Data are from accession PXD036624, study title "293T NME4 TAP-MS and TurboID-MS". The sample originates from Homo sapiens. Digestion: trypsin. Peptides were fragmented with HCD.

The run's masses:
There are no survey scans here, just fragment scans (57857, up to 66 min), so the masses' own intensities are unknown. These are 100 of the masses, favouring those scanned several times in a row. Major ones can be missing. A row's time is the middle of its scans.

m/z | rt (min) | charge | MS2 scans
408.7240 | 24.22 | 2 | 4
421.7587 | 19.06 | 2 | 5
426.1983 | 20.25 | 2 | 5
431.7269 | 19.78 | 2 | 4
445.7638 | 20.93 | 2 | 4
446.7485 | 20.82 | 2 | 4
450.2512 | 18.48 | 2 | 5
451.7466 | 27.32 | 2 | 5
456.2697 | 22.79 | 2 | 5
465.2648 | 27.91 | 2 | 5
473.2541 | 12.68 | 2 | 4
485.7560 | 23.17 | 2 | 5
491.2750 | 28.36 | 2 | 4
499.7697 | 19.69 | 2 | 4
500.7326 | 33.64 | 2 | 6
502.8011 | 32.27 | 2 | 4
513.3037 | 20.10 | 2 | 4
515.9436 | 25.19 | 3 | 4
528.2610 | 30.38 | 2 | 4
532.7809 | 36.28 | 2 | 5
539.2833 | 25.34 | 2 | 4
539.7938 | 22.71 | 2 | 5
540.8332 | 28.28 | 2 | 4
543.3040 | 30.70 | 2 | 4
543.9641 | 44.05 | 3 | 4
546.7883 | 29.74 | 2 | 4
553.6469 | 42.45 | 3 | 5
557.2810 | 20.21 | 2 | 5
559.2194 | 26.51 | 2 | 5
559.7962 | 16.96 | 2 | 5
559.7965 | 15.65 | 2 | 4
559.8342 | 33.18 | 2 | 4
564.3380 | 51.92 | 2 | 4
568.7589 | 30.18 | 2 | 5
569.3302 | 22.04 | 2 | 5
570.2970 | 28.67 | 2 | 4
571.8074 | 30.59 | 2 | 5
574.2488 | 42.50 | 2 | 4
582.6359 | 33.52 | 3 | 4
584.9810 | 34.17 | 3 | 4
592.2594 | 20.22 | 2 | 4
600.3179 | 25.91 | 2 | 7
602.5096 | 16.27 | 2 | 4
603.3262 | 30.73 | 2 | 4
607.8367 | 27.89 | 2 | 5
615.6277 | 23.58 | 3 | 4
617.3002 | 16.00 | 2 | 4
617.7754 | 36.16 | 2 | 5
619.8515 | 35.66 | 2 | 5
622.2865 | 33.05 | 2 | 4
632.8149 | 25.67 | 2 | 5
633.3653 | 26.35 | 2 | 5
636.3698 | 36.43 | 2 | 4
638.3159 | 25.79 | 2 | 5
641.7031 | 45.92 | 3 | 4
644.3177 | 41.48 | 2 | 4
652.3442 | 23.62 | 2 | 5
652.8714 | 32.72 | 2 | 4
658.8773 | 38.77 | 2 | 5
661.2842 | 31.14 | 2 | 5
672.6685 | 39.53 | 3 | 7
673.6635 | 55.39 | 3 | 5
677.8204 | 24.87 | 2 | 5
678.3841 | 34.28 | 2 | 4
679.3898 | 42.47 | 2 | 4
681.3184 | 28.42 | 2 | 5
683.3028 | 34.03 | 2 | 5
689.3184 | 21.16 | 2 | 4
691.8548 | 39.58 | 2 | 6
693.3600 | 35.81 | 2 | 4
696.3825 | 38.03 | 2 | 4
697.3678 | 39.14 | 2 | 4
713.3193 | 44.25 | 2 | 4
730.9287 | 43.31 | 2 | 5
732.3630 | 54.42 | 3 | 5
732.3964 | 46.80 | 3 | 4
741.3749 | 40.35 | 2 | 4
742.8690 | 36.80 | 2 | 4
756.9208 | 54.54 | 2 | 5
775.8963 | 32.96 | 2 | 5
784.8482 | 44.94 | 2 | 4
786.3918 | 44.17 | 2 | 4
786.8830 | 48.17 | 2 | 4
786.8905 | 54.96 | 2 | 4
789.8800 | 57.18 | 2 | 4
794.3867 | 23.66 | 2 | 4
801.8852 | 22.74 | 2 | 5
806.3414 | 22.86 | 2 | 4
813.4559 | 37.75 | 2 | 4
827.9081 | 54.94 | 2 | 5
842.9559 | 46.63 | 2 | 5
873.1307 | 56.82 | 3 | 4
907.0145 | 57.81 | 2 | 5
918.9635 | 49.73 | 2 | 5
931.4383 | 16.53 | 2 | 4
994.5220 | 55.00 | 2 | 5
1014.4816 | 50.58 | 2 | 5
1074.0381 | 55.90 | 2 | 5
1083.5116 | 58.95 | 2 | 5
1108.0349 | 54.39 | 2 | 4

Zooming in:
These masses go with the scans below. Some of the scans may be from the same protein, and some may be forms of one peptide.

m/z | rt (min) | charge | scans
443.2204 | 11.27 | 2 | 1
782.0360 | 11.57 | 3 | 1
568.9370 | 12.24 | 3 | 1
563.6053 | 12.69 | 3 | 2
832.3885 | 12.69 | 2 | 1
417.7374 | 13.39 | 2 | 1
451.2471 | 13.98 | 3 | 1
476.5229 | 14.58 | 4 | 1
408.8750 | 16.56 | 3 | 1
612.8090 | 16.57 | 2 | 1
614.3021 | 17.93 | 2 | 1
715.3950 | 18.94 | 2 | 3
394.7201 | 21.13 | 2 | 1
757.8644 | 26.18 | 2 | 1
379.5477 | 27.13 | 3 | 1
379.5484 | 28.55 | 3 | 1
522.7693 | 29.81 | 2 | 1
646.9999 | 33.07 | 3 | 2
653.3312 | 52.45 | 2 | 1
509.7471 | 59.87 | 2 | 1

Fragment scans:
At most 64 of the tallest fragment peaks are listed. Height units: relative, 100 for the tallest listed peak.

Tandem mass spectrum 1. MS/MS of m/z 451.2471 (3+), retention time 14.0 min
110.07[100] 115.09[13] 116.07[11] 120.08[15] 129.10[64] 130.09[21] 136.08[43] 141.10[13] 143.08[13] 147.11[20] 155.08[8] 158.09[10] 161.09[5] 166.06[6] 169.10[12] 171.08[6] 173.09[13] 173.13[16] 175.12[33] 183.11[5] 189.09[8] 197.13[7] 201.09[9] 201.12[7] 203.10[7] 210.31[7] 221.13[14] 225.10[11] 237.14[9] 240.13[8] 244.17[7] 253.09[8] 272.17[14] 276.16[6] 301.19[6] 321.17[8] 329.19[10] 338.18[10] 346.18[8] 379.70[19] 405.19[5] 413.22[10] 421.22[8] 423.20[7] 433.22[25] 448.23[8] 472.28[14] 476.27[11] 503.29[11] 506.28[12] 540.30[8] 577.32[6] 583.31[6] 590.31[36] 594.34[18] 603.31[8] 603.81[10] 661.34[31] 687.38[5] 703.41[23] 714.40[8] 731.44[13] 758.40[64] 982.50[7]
Proposed sequence: KQLSHPANFGPR
Est. probability: 0.99
Protein: Small ribosomal subunit protein mS25 (MRPS25, P82663)
Fragment annotation:
175.12 → y1 +R
272.17 → y2 +P
329.19 → y3 +G
476.27 → y4 +F
590.31 → y5 +N
661.34 → y6 +A
758.40 → y7 +P
379.70 → y7²⁺
448.23 → y8²⁺ +H
982.50 → y9 +S
594.34 → b5
158.09 → y1-NH3
603.31 → y11-H2O²⁺
603.81 → y11-NH3²⁺
240.13 → b2-NH3
120.08 → b2-H2O²⁺
141.10 → int(PA-CO)
155.08 → int(GP)
169.10 → int(PA)
173.13 → int(LS-CO)
183.11 → int(LS-H2O)
201.12 → int(LS)
225.10 → int(SH)
338.18 → int(LSH)
110.07 → imm H

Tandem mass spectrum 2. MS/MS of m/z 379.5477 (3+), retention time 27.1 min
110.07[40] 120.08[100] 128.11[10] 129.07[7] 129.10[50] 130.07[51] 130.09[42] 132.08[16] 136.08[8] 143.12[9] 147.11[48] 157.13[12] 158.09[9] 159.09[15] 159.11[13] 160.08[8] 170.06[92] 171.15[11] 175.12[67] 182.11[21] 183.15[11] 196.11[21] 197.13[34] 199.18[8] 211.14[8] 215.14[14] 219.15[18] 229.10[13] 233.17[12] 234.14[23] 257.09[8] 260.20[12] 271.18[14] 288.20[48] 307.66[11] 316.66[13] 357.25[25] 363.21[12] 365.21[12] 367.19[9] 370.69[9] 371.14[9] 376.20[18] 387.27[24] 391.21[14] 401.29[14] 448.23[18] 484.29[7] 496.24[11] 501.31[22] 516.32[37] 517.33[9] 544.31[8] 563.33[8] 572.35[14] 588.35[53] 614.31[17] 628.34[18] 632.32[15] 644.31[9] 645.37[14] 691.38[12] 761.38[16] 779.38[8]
Proposed sequence: RFSGLSAELR as its M+1 isotope
Est. probability: 0.30
Protein: ATP-binding cassette sub-family A member 2 (ABCA2, Q9BZC7), if the peptide is right
Fragment annotation:
175.12 → y1 +R
288.20 → y2 +L
391.21 → b3 +RFS
196.11 → b3²⁺
448.23 → b4 +G
158.09 → y1-NH3
271.18 → y2-NH3
363.21 → a3
120.08 → imm F

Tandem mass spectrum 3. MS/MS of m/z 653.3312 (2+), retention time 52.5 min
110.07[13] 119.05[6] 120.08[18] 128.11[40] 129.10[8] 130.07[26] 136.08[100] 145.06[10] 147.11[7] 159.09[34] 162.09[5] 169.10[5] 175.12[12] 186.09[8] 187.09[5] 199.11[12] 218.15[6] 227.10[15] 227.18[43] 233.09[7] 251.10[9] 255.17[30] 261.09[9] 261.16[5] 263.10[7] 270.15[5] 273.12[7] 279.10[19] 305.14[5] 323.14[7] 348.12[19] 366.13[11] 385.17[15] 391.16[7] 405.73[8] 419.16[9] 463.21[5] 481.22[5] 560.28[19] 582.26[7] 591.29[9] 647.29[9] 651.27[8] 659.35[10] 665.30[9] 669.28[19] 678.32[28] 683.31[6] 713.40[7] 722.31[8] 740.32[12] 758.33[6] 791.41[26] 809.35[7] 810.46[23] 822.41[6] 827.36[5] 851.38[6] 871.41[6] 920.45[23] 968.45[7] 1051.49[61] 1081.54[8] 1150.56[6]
Proposed sequence: [Acetyl]-LVMELSGEMVR
Est. probability: 0.80
Protein: NADH dehydrogenase [ubiquinone] iron-sulfur protein 2, mitochondrial (NDUFS2, O75306), if the peptide is right
Fragment annotation:
175.12 → y1 +R
591.29 → y5
678.32 → y6 +S
791.41 → y7 +L
920.45 → y8 +E
1051.49 → y9 +M
1150.56 → y10 +V
255.17 → b2 +[Acetyl]-LV
128.11 → a1
227.18 → a2

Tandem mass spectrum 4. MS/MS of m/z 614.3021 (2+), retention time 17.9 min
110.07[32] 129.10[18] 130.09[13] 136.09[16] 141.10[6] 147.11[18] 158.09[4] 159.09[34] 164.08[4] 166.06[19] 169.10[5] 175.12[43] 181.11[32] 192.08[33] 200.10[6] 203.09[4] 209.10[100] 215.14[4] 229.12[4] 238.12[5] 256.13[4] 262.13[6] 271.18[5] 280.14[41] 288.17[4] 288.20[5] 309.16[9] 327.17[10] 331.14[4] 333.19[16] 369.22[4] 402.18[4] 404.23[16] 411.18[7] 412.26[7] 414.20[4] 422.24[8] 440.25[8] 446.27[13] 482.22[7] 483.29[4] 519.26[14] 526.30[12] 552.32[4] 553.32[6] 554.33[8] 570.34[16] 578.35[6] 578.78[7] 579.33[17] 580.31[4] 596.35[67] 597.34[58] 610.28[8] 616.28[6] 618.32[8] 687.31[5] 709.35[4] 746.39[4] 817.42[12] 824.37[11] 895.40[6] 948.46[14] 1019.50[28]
Proposed sequence: AHAMAQVDAWK
Est. probability: 0.99
Protein: Acyl-coenzyme A thioesterase 1 (ACOT1, Q86TX2) (or a close relative)
Fragment annotation:
147.11 → y1 +K
333.19 → y2 +W
404.23 → y3 +A
519.26 → y4 +D
618.32 → y5 +V
746.39 → y6 +Q
817.42 → y7 +A
948.46 → y8 +M
1019.50 → y9 +A
578.78 → y10²⁺ +H
209.10 → b2 +AH
280.14 → b3 +A
411.18 → b4 +M
482.22 → b5 +A
610.28 → b6 +Q
709.35 → b7 +V
824.37 → b8 +D
895.40 → b9 +A
129.10 → y1-H2O
130.09 → y1-NH3
262.13 → b3-H2O
181.11 → a2
200.10 → int(AQ)
203.09 → int(AM)
331.14 → int(MAQ)
402.18 → int(AMAQ)
414.20 → int(AQVD)
110.07 → imm H
159.09 → imm W

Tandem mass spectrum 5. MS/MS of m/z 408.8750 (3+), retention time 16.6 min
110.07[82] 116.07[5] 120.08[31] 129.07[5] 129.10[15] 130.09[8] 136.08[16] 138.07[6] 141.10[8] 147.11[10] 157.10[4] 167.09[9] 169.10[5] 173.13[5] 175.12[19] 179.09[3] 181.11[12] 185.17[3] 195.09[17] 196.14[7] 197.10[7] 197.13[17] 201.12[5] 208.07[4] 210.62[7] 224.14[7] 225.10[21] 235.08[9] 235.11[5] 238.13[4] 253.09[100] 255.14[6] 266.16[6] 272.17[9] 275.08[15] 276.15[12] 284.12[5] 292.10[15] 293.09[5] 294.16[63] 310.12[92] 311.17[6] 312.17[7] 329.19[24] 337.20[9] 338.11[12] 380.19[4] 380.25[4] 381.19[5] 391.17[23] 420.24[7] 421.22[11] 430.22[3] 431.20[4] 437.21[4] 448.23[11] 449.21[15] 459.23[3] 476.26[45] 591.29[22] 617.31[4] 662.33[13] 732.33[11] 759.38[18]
Relative to scan 1, this peptide measures about 127.12 Da lighter. Shared peaks include that scan's y1, y2, y3 and y4.
Proposed sequence: QLSHPAN[Deamidated]FGPR
Est. probability: 0.99
Protein: Small ribosomal subunit protein mS25 (MRPS25, P82663)
Fragment annotation:
175.12 → y1 +R
272.17 → y2 +P
329.19 → y3 +G
476.26 → y4 +F
591.29 → y5 +N[Deamidated]
662.33 → y6 +A
759.38 → y7 +P
380.19 → y7²⁺
255.14 → y2-NH3
312.17 → y3-NH3
459.23 → y4-NH3
224.14 → b2-H2O
311.17 → b3-H2O
448.23 → b4-H2O
449.21 → b4-NH3
617.31 → b6-NH3
732.33 → b7-NH3
284.12 → int(PAN[Deamidated])
110.07 → imm H
120.08 → imm F

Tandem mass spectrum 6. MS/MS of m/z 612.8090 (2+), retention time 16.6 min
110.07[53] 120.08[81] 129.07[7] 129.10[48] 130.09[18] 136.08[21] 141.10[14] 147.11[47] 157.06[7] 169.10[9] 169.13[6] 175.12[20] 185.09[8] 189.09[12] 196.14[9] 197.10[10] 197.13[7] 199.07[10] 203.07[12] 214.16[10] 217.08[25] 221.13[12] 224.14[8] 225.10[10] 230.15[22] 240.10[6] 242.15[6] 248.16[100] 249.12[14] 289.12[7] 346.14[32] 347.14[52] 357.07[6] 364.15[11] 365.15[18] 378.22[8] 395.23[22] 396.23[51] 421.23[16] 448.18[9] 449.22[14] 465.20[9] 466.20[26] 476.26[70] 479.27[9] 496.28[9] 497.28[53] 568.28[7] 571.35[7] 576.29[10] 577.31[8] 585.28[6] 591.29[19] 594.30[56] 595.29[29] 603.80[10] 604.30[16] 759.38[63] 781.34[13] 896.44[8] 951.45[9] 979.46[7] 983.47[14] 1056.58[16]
The same neutral mass as scan 5, at another charge and at about the same time. Recurring here: scan 5's y1, y4, y5 and y7.
Proposed sequence: QLSHPAN[Deamidated]FGPR
Est. probability: 0.99
Protein: Small ribosomal subunit protein mS25 (MRPS25, P82663)
Fragment annotation:
175.12 → y1 +R
476.26 → y4 +FGP
591.29 → y5 +N[Deamidated]
759.38 → y7 +PA
983.47 → y9 +SH
242.15 → b2 +QL
224.14 → b2-H2O
449.22 → b4-NH3
214.16 → a2
603.80 → precursor-H2O²⁺
604.30 → precursor-NH3²⁺
110.07 → imm H
120.08 → imm F

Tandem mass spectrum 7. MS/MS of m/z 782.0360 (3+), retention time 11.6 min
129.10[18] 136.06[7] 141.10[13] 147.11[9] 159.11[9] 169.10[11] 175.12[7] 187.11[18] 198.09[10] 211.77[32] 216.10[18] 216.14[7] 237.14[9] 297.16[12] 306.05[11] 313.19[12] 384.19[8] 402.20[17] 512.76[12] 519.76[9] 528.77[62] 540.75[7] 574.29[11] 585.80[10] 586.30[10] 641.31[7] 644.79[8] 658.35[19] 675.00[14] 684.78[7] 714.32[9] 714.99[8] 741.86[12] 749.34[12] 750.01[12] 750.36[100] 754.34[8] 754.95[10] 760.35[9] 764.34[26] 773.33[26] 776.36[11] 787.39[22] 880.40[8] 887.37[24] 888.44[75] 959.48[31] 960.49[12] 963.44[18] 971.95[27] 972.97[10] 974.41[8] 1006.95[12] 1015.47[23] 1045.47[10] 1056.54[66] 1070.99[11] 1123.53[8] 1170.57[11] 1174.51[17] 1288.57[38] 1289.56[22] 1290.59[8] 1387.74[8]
Proposed sequence: VSQSPSKDSEENPATEERPEK
Est. probability: 0.99
Protein: Syntaxin-18 (STX18, Q9P2W9)
Fragment annotation:
147.11 → y1 +K
658.35 → y5
787.39 → y6 +E
888.44 → y7 +T
959.48 → y8 +A
1056.54 → y9 +P
528.77 → y9²⁺
1170.57 → y10 +N
585.80 → y10²⁺
971.95 → y17²⁺
1015.47 → y18²⁺ +S
187.11 → b2 +VS
402.20 → b4 +QS
1045.47 → b10
1174.51 → b11 +E
1288.57 → b12 +N
644.79 → b12²⁺
129.10 → y1-H2O
519.76 → y9-H2O²⁺
641.31 → y11-H2O²⁺
749.34 → y13-H2O²⁺
963.44 → y17-NH3²⁺
1006.95 → y18-NH3²⁺
1070.99 → y19-NH3²⁺
169.10 → b2-H2O
297.16 → b3-H2O
384.19 → b4-H2O
159.11 → a2
776.36 → precursor-NH3³⁺
198.09 → int(SQ-H2O)
216.10 → int(SQ)
313.19 → int(PSK)
586.30 → y10²⁺ 13C

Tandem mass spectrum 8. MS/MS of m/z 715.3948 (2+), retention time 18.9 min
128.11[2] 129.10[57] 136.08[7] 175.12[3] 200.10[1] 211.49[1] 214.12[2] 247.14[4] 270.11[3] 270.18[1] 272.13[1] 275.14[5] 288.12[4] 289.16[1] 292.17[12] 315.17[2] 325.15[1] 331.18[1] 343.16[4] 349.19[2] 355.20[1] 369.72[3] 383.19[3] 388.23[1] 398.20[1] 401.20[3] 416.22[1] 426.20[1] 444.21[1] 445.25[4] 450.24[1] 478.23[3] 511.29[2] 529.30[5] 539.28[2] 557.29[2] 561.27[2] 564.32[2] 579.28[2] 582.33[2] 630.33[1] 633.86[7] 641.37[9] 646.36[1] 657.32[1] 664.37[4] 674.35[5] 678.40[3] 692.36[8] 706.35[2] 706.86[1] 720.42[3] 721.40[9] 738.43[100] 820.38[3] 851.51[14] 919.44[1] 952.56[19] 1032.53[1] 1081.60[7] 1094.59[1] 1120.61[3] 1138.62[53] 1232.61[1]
Proposed sequence: YKGETLPPVGVNR
Est. probability: 0.99
Protein: Acyl-coenzyme A thioesterase 1 (ACOT1, Q86TX2) (or a close relative)
Fragment annotation:
175.12 → y1 +R
289.16 → y2 +N
388.23 → y3 +V
445.25 → y4 +G
641.37 → y6 +PV
738.43 → y7 +P
369.72 → y7²⁺
851.51 → y8 +L
952.56 → y9 +T
1081.60 → y10 +E
1138.62 → y11 +G
633.86 → y12²⁺ +K
292.17 → b2 +YK
349.19 → b3 +G
478.23 → b4 +E
579.28 → b5 +T
692.36 → b6 +L
272.13 → y2-NH3
721.40 → y7-NH3
1120.61 → y11-H2O
275.14 → b2-NH3
331.18 → b3-H2O
561.27 → b5-H2O
674.35 → b6-H2O
450.24 → a4
664.37 → a6
214.12 → int(VN)
270.11 → int(GET-H2O)
288.12 → int(GET)
315.17 → int(KGE)
401.20 → int(GETL)
416.22 → int(KGET)
136.08 → imm Y

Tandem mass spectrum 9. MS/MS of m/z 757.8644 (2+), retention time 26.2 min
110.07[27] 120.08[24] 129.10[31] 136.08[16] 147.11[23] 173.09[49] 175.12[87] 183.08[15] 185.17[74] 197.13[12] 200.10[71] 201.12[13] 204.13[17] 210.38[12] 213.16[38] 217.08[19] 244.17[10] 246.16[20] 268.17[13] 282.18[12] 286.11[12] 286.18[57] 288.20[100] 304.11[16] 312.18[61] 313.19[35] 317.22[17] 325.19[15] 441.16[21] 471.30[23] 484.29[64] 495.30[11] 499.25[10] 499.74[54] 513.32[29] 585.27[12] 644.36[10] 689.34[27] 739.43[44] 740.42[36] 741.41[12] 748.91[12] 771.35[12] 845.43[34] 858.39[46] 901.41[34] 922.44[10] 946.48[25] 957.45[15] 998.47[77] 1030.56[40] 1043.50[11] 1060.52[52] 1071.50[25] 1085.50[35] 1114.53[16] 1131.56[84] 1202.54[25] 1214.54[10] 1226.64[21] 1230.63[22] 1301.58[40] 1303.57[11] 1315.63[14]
Proposed sequence: AQIMNVSWSADHR
Est. probability: 0.99
Protein: Lipoamide acyltransferase component of branched-chain alpha-keto acid dehydrogenase complex, mitochondrial (DBT, P11182)
Fragment annotation:
175.12 → y1 +R
312.18 → y2 +H
585.27 → y5 +SAD
771.35 → y6 +W
858.39 → y7 +S
957.45 → y8 +V
1071.50 → y9 +N
1202.54 → y10 +M
1315.63 → y11 +I
200.10 → b2 +AQ
313.19 → b3 +I
183.08 → b2-NH3
110.07 → imm H

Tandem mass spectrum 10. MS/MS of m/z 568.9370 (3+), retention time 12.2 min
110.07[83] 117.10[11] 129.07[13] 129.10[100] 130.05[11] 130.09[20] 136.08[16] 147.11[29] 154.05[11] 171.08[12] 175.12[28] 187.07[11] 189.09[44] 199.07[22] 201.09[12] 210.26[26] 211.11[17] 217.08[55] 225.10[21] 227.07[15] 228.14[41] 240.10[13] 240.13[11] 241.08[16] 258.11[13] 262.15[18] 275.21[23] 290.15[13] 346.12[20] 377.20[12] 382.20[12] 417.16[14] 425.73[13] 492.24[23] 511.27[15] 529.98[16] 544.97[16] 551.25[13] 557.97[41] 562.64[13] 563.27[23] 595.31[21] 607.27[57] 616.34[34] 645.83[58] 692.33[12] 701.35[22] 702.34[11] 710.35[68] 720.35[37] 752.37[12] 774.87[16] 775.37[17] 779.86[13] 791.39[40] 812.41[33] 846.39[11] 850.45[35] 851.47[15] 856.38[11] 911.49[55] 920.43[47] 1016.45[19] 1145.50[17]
Proposed sequence: [Acetyl]-NEETLREEEEEKK
Est. probability: 0.85
Protein: Small ribosomal subunit protein mS25 (MRPS25, P82663)
Fragment annotation:
147.11 → y1 +K
275.21 → y2 +K
791.39 → y6
920.43 → y7 +E
595.31 → y9²⁺ +LR
645.83 → y10²⁺ +T
710.35 → y11²⁺ +E
774.87 → y12²⁺ +E
779.86 → b12²⁺
129.10 → y1-H2O
130.09 → y1-NH3
701.35 → y11-H2O²⁺
129.07 → a1
258.11 → a2
775.37 → y12²⁺ 13C

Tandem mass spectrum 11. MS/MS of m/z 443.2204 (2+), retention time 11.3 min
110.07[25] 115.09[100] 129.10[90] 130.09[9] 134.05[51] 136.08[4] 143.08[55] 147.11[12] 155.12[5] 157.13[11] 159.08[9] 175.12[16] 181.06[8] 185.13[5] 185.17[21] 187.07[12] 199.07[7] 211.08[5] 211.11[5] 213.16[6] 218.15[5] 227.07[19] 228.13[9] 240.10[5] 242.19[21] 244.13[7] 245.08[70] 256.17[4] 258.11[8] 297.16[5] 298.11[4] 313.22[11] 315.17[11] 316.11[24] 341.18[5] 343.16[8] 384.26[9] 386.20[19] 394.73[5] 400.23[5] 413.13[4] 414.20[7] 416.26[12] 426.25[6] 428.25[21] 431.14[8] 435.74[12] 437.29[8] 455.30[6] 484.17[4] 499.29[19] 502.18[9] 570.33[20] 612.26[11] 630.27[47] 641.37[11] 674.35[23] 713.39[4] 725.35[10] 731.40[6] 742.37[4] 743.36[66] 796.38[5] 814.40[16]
Proposed sequence: AALKADAQ[Ammonia-loss]D
Est. probability: 0.90
Protein: Small ribosomal subunit protein mS25 (MRPS25, P82663)
Fragment annotation:
134.05 → y1 +D
245.08 → y2 +Q[Ammonia-loss]
316.11 → y3 +A
431.14 → y4 +D
502.18 → y5 +A
630.27 → y6 +K
743.36 → y7 +L
814.40 → y8 +A
143.08 → b2 +AA
256.17 → b3 +L
384.26 → b4 +K
455.30 → b5 +A
570.33 → b6 +D
641.37 → b7 +A
227.07 → y2-H2O
298.11 → y3-H2O
413.13 → y4-H2O
484.17 → y5-H2O
612.26 → y6-H2O
725.35 → y7-H2O
796.38 → y8-H2O
437.29 → b5-H2O
115.09 → a2
157.13 → int(AL-CO)
159.08 → int(AD-CO)
185.13 → int(AL)
187.07 → int(AD)
242.19 → int(LK)
258.11 → int(ADA)
313.22 → int(ALK)
315.17 → int(KAD)
386.20 → int(KADA)
428.25 → int(LKAD)

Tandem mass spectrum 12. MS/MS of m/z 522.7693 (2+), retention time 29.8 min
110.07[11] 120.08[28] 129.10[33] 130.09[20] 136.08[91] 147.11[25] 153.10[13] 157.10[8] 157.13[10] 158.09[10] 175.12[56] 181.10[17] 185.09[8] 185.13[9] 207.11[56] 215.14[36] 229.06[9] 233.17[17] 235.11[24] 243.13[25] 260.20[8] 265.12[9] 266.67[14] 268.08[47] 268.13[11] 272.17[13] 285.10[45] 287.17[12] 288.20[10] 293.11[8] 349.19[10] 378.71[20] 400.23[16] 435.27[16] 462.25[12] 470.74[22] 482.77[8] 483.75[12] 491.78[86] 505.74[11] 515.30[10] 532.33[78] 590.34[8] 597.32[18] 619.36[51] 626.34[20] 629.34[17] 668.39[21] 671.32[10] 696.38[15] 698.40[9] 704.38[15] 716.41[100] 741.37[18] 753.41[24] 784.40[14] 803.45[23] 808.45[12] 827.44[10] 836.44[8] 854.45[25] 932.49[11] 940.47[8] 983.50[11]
Proposed sequence: NMT[Dehydrated]PSPFLR
Est. probability: 0.90
Protein: Small ribosomal subunit protein mS25 (MRPS25, P82663)
Fragment annotation:
175.12 → y1 +R
288.20 → y2 +L
435.27 → y3 +F
532.33 → y4 +P
266.67 → y4²⁺
619.36 → y5 +S
716.41 → y6 +P
400.23 → y7²⁺ +T[Dehydrated]
158.09 → y1-NH3
515.30 → y4-NH3
698.40 → y6-H2O
229.06 → b2-NH3
120.08 → imm F

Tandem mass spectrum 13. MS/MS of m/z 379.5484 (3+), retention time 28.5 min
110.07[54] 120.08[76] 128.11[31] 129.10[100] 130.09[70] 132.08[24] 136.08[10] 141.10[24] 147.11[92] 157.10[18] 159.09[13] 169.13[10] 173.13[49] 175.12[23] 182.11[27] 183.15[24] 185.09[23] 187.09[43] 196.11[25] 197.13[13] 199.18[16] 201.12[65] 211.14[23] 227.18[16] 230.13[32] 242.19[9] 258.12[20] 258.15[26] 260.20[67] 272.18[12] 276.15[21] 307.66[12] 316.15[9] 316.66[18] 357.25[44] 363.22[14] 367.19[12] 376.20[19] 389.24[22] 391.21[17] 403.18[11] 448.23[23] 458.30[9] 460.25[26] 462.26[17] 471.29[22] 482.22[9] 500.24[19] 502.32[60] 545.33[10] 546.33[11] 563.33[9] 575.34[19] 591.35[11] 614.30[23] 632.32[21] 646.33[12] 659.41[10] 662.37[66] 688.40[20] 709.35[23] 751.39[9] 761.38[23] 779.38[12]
Proposed sequence: none found

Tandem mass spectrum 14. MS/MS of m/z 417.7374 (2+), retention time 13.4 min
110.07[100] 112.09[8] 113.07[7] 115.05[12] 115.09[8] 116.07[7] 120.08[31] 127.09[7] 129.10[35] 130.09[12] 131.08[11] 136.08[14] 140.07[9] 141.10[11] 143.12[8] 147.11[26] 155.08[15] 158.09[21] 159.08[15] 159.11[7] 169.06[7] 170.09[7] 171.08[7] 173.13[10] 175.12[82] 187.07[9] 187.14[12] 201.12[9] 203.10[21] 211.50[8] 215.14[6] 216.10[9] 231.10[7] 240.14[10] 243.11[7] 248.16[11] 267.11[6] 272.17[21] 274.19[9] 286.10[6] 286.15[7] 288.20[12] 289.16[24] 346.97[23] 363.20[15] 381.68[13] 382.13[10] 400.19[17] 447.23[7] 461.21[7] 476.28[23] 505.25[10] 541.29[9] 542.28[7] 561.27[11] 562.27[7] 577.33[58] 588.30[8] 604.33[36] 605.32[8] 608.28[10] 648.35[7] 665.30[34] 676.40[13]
Proposed sequence: ASVTITSR
Est. probability: 0.90
Protein: Lipoamide acyltransferase component of branched-chain alpha-keto acid dehydrogenase complex, mitochondrial (DBT, P11182)
Fragment annotation:
175.12 → y1 +R
363.20 → y3 +TS
476.28 → y4 +I
577.33 → y5 +T
676.40 → y6 +V
159.08 → b2 +AS
158.09 → y1-NH3
240.14 → b3-H2O
131.08 → a2
112.09 → imm R-NH3

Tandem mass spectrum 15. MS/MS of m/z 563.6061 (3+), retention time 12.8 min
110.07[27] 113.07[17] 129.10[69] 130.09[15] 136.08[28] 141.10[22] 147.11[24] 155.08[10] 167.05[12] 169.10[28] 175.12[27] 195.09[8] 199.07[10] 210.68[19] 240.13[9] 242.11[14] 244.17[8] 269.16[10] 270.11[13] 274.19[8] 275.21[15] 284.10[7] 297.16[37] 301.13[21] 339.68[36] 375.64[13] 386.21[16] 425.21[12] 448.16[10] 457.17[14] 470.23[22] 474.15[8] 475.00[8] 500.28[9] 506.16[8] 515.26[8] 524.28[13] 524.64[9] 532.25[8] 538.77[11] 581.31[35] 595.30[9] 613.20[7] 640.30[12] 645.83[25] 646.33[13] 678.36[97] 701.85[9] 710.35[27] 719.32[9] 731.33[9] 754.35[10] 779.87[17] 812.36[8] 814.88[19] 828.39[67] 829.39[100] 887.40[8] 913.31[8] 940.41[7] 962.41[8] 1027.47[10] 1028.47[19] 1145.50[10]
Against scan 10, this peptide measures about 15.99 Da lighter. Recurring here: that scan's y1, y2, y9²⁺, y10²⁺ and y11²⁺.
Proposed sequence: [Delta:H(2)C(2)]-NEETLREEEEEKK
Est. probability: 0.80
Protein: Small ribosomal subunit protein mS25 (MRPS25, P82663), if the peptide is right
Fragment annotation:
147.11 → y1 +K
275.21 → y2 +K
538.77 → y8²⁺
595.30 → y9²⁺ +L
645.83 → y10²⁺ +T
710.35 → y11²⁺ +E
270.11 → b2 +[Delta:H(2)C(2)]-NE
1027.47 → b8
129.10 → y1-H2O
130.09 → y1-NH3
701.85 → y11-NH3²⁺
113.07 → a1
242.11 → a2

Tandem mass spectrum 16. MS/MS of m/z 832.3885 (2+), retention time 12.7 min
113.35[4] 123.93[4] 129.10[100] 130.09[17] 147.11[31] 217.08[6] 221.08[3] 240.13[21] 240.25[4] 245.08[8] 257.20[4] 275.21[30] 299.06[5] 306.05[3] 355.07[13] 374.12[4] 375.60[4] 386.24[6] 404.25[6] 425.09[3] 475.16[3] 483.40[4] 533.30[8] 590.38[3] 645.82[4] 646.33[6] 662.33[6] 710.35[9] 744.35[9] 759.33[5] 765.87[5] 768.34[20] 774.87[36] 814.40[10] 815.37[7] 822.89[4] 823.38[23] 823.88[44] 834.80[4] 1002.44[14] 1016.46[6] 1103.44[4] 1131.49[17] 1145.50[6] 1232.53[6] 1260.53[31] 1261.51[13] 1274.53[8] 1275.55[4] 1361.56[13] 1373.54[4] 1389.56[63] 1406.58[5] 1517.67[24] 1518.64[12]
Compared with scan 10, the neutral mass is about 41.03 Da lighter. Shared peaks include that scan's y1, y2, y10²⁺, y11²⁺ and y12²⁺. Moved by the same mass, divided by the ion's charge: that scan's b12²⁺ to 759.33.
Proposed sequence: N[Deamidated]EETLREEEEEKK
Est. probability: 0.99
Protein: Small ribosomal subunit protein mS25 (MRPS25, P82663)
Fragment annotation:
147.11 → y1 +K
275.21 → y2 +K
404.25 → y3 +E
533.30 → y4 +E
662.33 → y5 +E
645.82 → y10²⁺
710.35 → y11²⁺ +E
774.87 → y12²⁺ +E
245.08 → b2 +N[Deamidated]E
374.12 → b3 +E
475.16 → b4 +T
744.35 → b6 +LR
1002.44 → b8 +EE
1131.49 → b9 +E
1260.53 → b10 +E
1389.56 → b11 +E
1517.67 → b12 +K
759.33 → b12²⁺
129.10 → y1-H2O
130.09 → y1-NH3
257.20 → y2-H2O
386.24 → y3-H2O
765.87 → y12-H2O²⁺
217.08 → a2
1232.53 → a10
1361.56 → a11
823.38 → precursor-H2O²⁺
823.88 → precursor-NH3²⁺

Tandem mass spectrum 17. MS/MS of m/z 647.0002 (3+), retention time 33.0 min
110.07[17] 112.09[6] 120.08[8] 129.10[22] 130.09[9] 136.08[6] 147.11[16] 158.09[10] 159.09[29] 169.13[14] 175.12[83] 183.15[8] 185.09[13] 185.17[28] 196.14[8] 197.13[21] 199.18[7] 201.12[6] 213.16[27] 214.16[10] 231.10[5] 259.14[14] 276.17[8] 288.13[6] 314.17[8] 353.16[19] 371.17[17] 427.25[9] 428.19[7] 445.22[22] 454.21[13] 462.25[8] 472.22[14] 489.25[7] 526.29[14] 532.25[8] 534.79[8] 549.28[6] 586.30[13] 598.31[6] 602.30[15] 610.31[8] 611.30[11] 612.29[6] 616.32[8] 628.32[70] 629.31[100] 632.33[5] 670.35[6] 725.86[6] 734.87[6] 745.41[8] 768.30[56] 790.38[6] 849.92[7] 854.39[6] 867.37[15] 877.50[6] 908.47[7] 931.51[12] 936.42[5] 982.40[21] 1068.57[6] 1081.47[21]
Proposed sequence: VPPIKPNAGEESVMN[Deamidated]LDK
Est. probability: 0.35
Other possibilities: VPPIKPN[Deamidated]AGEESVMNLDK (0.10)
Same sequence; the site is what is uncertain.
Protein: Succinate dehydrogenase [ubiquinone] flavoprotein subunit, mitochondrial (SDHA, P31040), if the peptide is right
Fragment annotation for the first candidate:
147.11 → y1 +K
936.42 → y8
197.13 → b2 +VP
610.31 → b12²⁺
129.10 → y1-H2O
130.09 → y1-NH3
276.17 → b3-H2O
169.13 → a2

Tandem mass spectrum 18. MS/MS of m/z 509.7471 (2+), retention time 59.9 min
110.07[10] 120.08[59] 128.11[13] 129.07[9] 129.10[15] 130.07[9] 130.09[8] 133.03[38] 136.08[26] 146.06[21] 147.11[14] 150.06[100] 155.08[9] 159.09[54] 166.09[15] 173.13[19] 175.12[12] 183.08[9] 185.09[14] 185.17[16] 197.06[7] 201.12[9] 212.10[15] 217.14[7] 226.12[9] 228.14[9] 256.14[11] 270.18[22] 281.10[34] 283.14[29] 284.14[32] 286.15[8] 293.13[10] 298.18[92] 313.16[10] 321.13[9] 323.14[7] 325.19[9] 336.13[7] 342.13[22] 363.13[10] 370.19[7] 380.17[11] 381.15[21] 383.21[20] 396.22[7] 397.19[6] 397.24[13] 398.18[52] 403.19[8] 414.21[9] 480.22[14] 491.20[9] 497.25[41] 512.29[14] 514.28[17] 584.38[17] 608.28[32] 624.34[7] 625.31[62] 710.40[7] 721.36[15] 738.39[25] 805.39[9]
Proposed sequence: NPWVQIMM
Est. probability: 0.99
Protein: Small ribosomal subunit protein mS25 (MRPS25, P82663)
Fragment annotation:
150.06 → y1 +M
281.10 → y2 +M
212.10 → b2 +NP
398.18 → b3 +W
497.25 → b4 +V
625.31 → b5 +Q
738.39 → b6 +I
380.17 → b3-H2O
381.15 → b3-NH3
480.22 → b4-NH3
608.28 → b5-NH3
721.36 → b6-NH3
370.19 → a3
710.40 → a6
383.21 → int(PWV)
414.21 → int(WVQ)
159.09 → imm W

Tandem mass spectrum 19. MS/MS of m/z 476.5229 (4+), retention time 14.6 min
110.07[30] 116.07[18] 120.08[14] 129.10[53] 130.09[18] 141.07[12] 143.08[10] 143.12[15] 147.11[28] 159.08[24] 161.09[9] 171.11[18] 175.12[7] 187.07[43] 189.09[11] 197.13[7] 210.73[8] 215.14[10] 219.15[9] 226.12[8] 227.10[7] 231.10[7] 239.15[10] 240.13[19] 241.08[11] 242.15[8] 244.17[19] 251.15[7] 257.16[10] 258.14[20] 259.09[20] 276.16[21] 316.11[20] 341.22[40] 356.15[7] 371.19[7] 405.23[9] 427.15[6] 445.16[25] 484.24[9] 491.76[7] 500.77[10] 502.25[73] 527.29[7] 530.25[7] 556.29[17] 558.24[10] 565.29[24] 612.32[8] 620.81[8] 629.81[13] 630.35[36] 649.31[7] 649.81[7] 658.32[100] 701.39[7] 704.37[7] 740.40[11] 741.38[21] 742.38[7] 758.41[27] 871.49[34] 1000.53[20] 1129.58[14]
Proposed sequence: STLEQKPSKPAAPQVPPK
Est. probability: 0.60
Protein: CD2-associated protein (CD2AP, Q9Y5K6), if the peptide is right
Fragment annotation:
147.11 → y1 +K
244.17 → y2 +P
341.22 → y3 +P
171.11 → y3²⁺
189.09 → b2 +ST
129.10 → y1-H2O
130.09 → y1-NH3
491.76 → b9-NH3²⁺
161.09 → a2

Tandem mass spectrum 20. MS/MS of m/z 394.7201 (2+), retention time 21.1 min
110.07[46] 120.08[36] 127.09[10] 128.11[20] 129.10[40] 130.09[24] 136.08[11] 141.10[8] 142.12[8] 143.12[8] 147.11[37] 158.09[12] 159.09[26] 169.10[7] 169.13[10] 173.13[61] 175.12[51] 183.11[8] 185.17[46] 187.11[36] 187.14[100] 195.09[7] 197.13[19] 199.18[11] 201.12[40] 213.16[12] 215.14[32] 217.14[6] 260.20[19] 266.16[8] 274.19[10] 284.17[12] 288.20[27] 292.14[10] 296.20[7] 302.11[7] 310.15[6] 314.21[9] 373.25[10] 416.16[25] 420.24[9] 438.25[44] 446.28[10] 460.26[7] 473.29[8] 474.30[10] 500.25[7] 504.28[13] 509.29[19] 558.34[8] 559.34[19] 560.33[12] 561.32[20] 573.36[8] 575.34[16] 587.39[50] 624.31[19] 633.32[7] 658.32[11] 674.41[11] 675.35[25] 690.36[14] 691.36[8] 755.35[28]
Proposed sequence: LDGGWLK
Est. probability: 0.99
Protein: ATP-binding cassette sub-family A member 2 (ABCA2, Q9BZC7)
Fragment annotation:
147.11 → y1 +K
260.20 → y2 +L
446.28 → y3 +W
675.35 → y6 +DGG
129.10 → y1-H2O
130.09 → y1-NH3
658.32 → y6-NH3
624.31 → b6-H2O
201.12 → a2
159.09 → imm W
Probably mixed in: VITLMDAPGHK/3 at m/z 394.55, with b2 213.16, y2 284.17, b3 314.21, y4 438.25, y5 509.29, b5 558.34, y7 755.35

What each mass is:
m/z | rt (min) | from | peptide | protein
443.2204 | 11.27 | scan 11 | AALKADAQ[Ammonia-loss]D | MRPS25
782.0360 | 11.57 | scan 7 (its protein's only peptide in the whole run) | VSQSPSKDSEENPATEERPEK | STX18 (rests on one peptide)
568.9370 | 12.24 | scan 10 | [Acetyl]-NEETLREEEEEKK | MRPS25
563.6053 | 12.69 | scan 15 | [Delta:H(2)C(2)]-NEETLREEEEEKK (uncertain) | MRPS25, if the peptide is right
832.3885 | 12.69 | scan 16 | N[Deamidated]EETLREEEEEKK | MRPS25
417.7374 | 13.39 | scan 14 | ASVTITSR | DBT
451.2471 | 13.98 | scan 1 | KQLSHPANFGPR | MRPS25
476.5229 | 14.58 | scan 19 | STLEQKPSKPAAPQVPPK (uncertain) | CD2AP, if the peptide is right
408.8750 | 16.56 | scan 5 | QLSHPAN[Deamidated]FGPR | MRPS25
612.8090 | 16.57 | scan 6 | QLSHPAN[Deamidated]FGPR | MRPS25
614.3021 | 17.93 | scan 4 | AHAMAQVDAWK | ACOT1 (or a close relative)
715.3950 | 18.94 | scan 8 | YKGETLPPVGVNR | ACOT1 (or a close relative)
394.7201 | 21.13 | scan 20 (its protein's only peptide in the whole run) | LDGGWLK | ABCA2 (rests on one peptide)
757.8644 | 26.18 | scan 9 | AQIMNVSWSADHR | DBT
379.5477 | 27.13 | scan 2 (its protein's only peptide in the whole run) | RFSGLSAELR as its M+1 isotope (only a guess) | ABCA2, if the peptide is right (rests on one peptide)
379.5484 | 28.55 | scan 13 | unknown | -
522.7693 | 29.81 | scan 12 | NMT[Dehydrated]PSPFLR | MRPS25
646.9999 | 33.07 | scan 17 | VPPIKPNAGEESVMN[Deamidated]LDK (only a guess) | SDHA, if the peptide is right
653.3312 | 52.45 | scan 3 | [Acetyl]-LVMELSGEMVR (uncertain) | NDUFS2, if the peptide is right
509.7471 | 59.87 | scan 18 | NPWVQIMM | MRPS25

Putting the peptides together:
- Scans 1, 5, 6, 10, 11, 12, 16 and 18: 6 peptides of Small ribosomal subunit protein mS25 (MRPS25, P82663). These scans cover residues 59-66, 69-77, 109-132 and 165-173 of its 173 residues. Scan 15 may belong here too.
- Scans 4 and 8: 2 peptides of Acyl-coenzyme A thioesterase 1 (ACOT1, Q86TX2). These scans cover residues 267-279 and 390-400 of its 421 residues. Each could also come from a close relative.
- Scans 9 and 14: 2 peptides of Lipoamide acyltransferase component of branched-chain alpha-keto acid dehydrogenase complex, mitochondrial (DBT, P11182). These scans cover residues 106-113 and 441-453 of its 482 residues.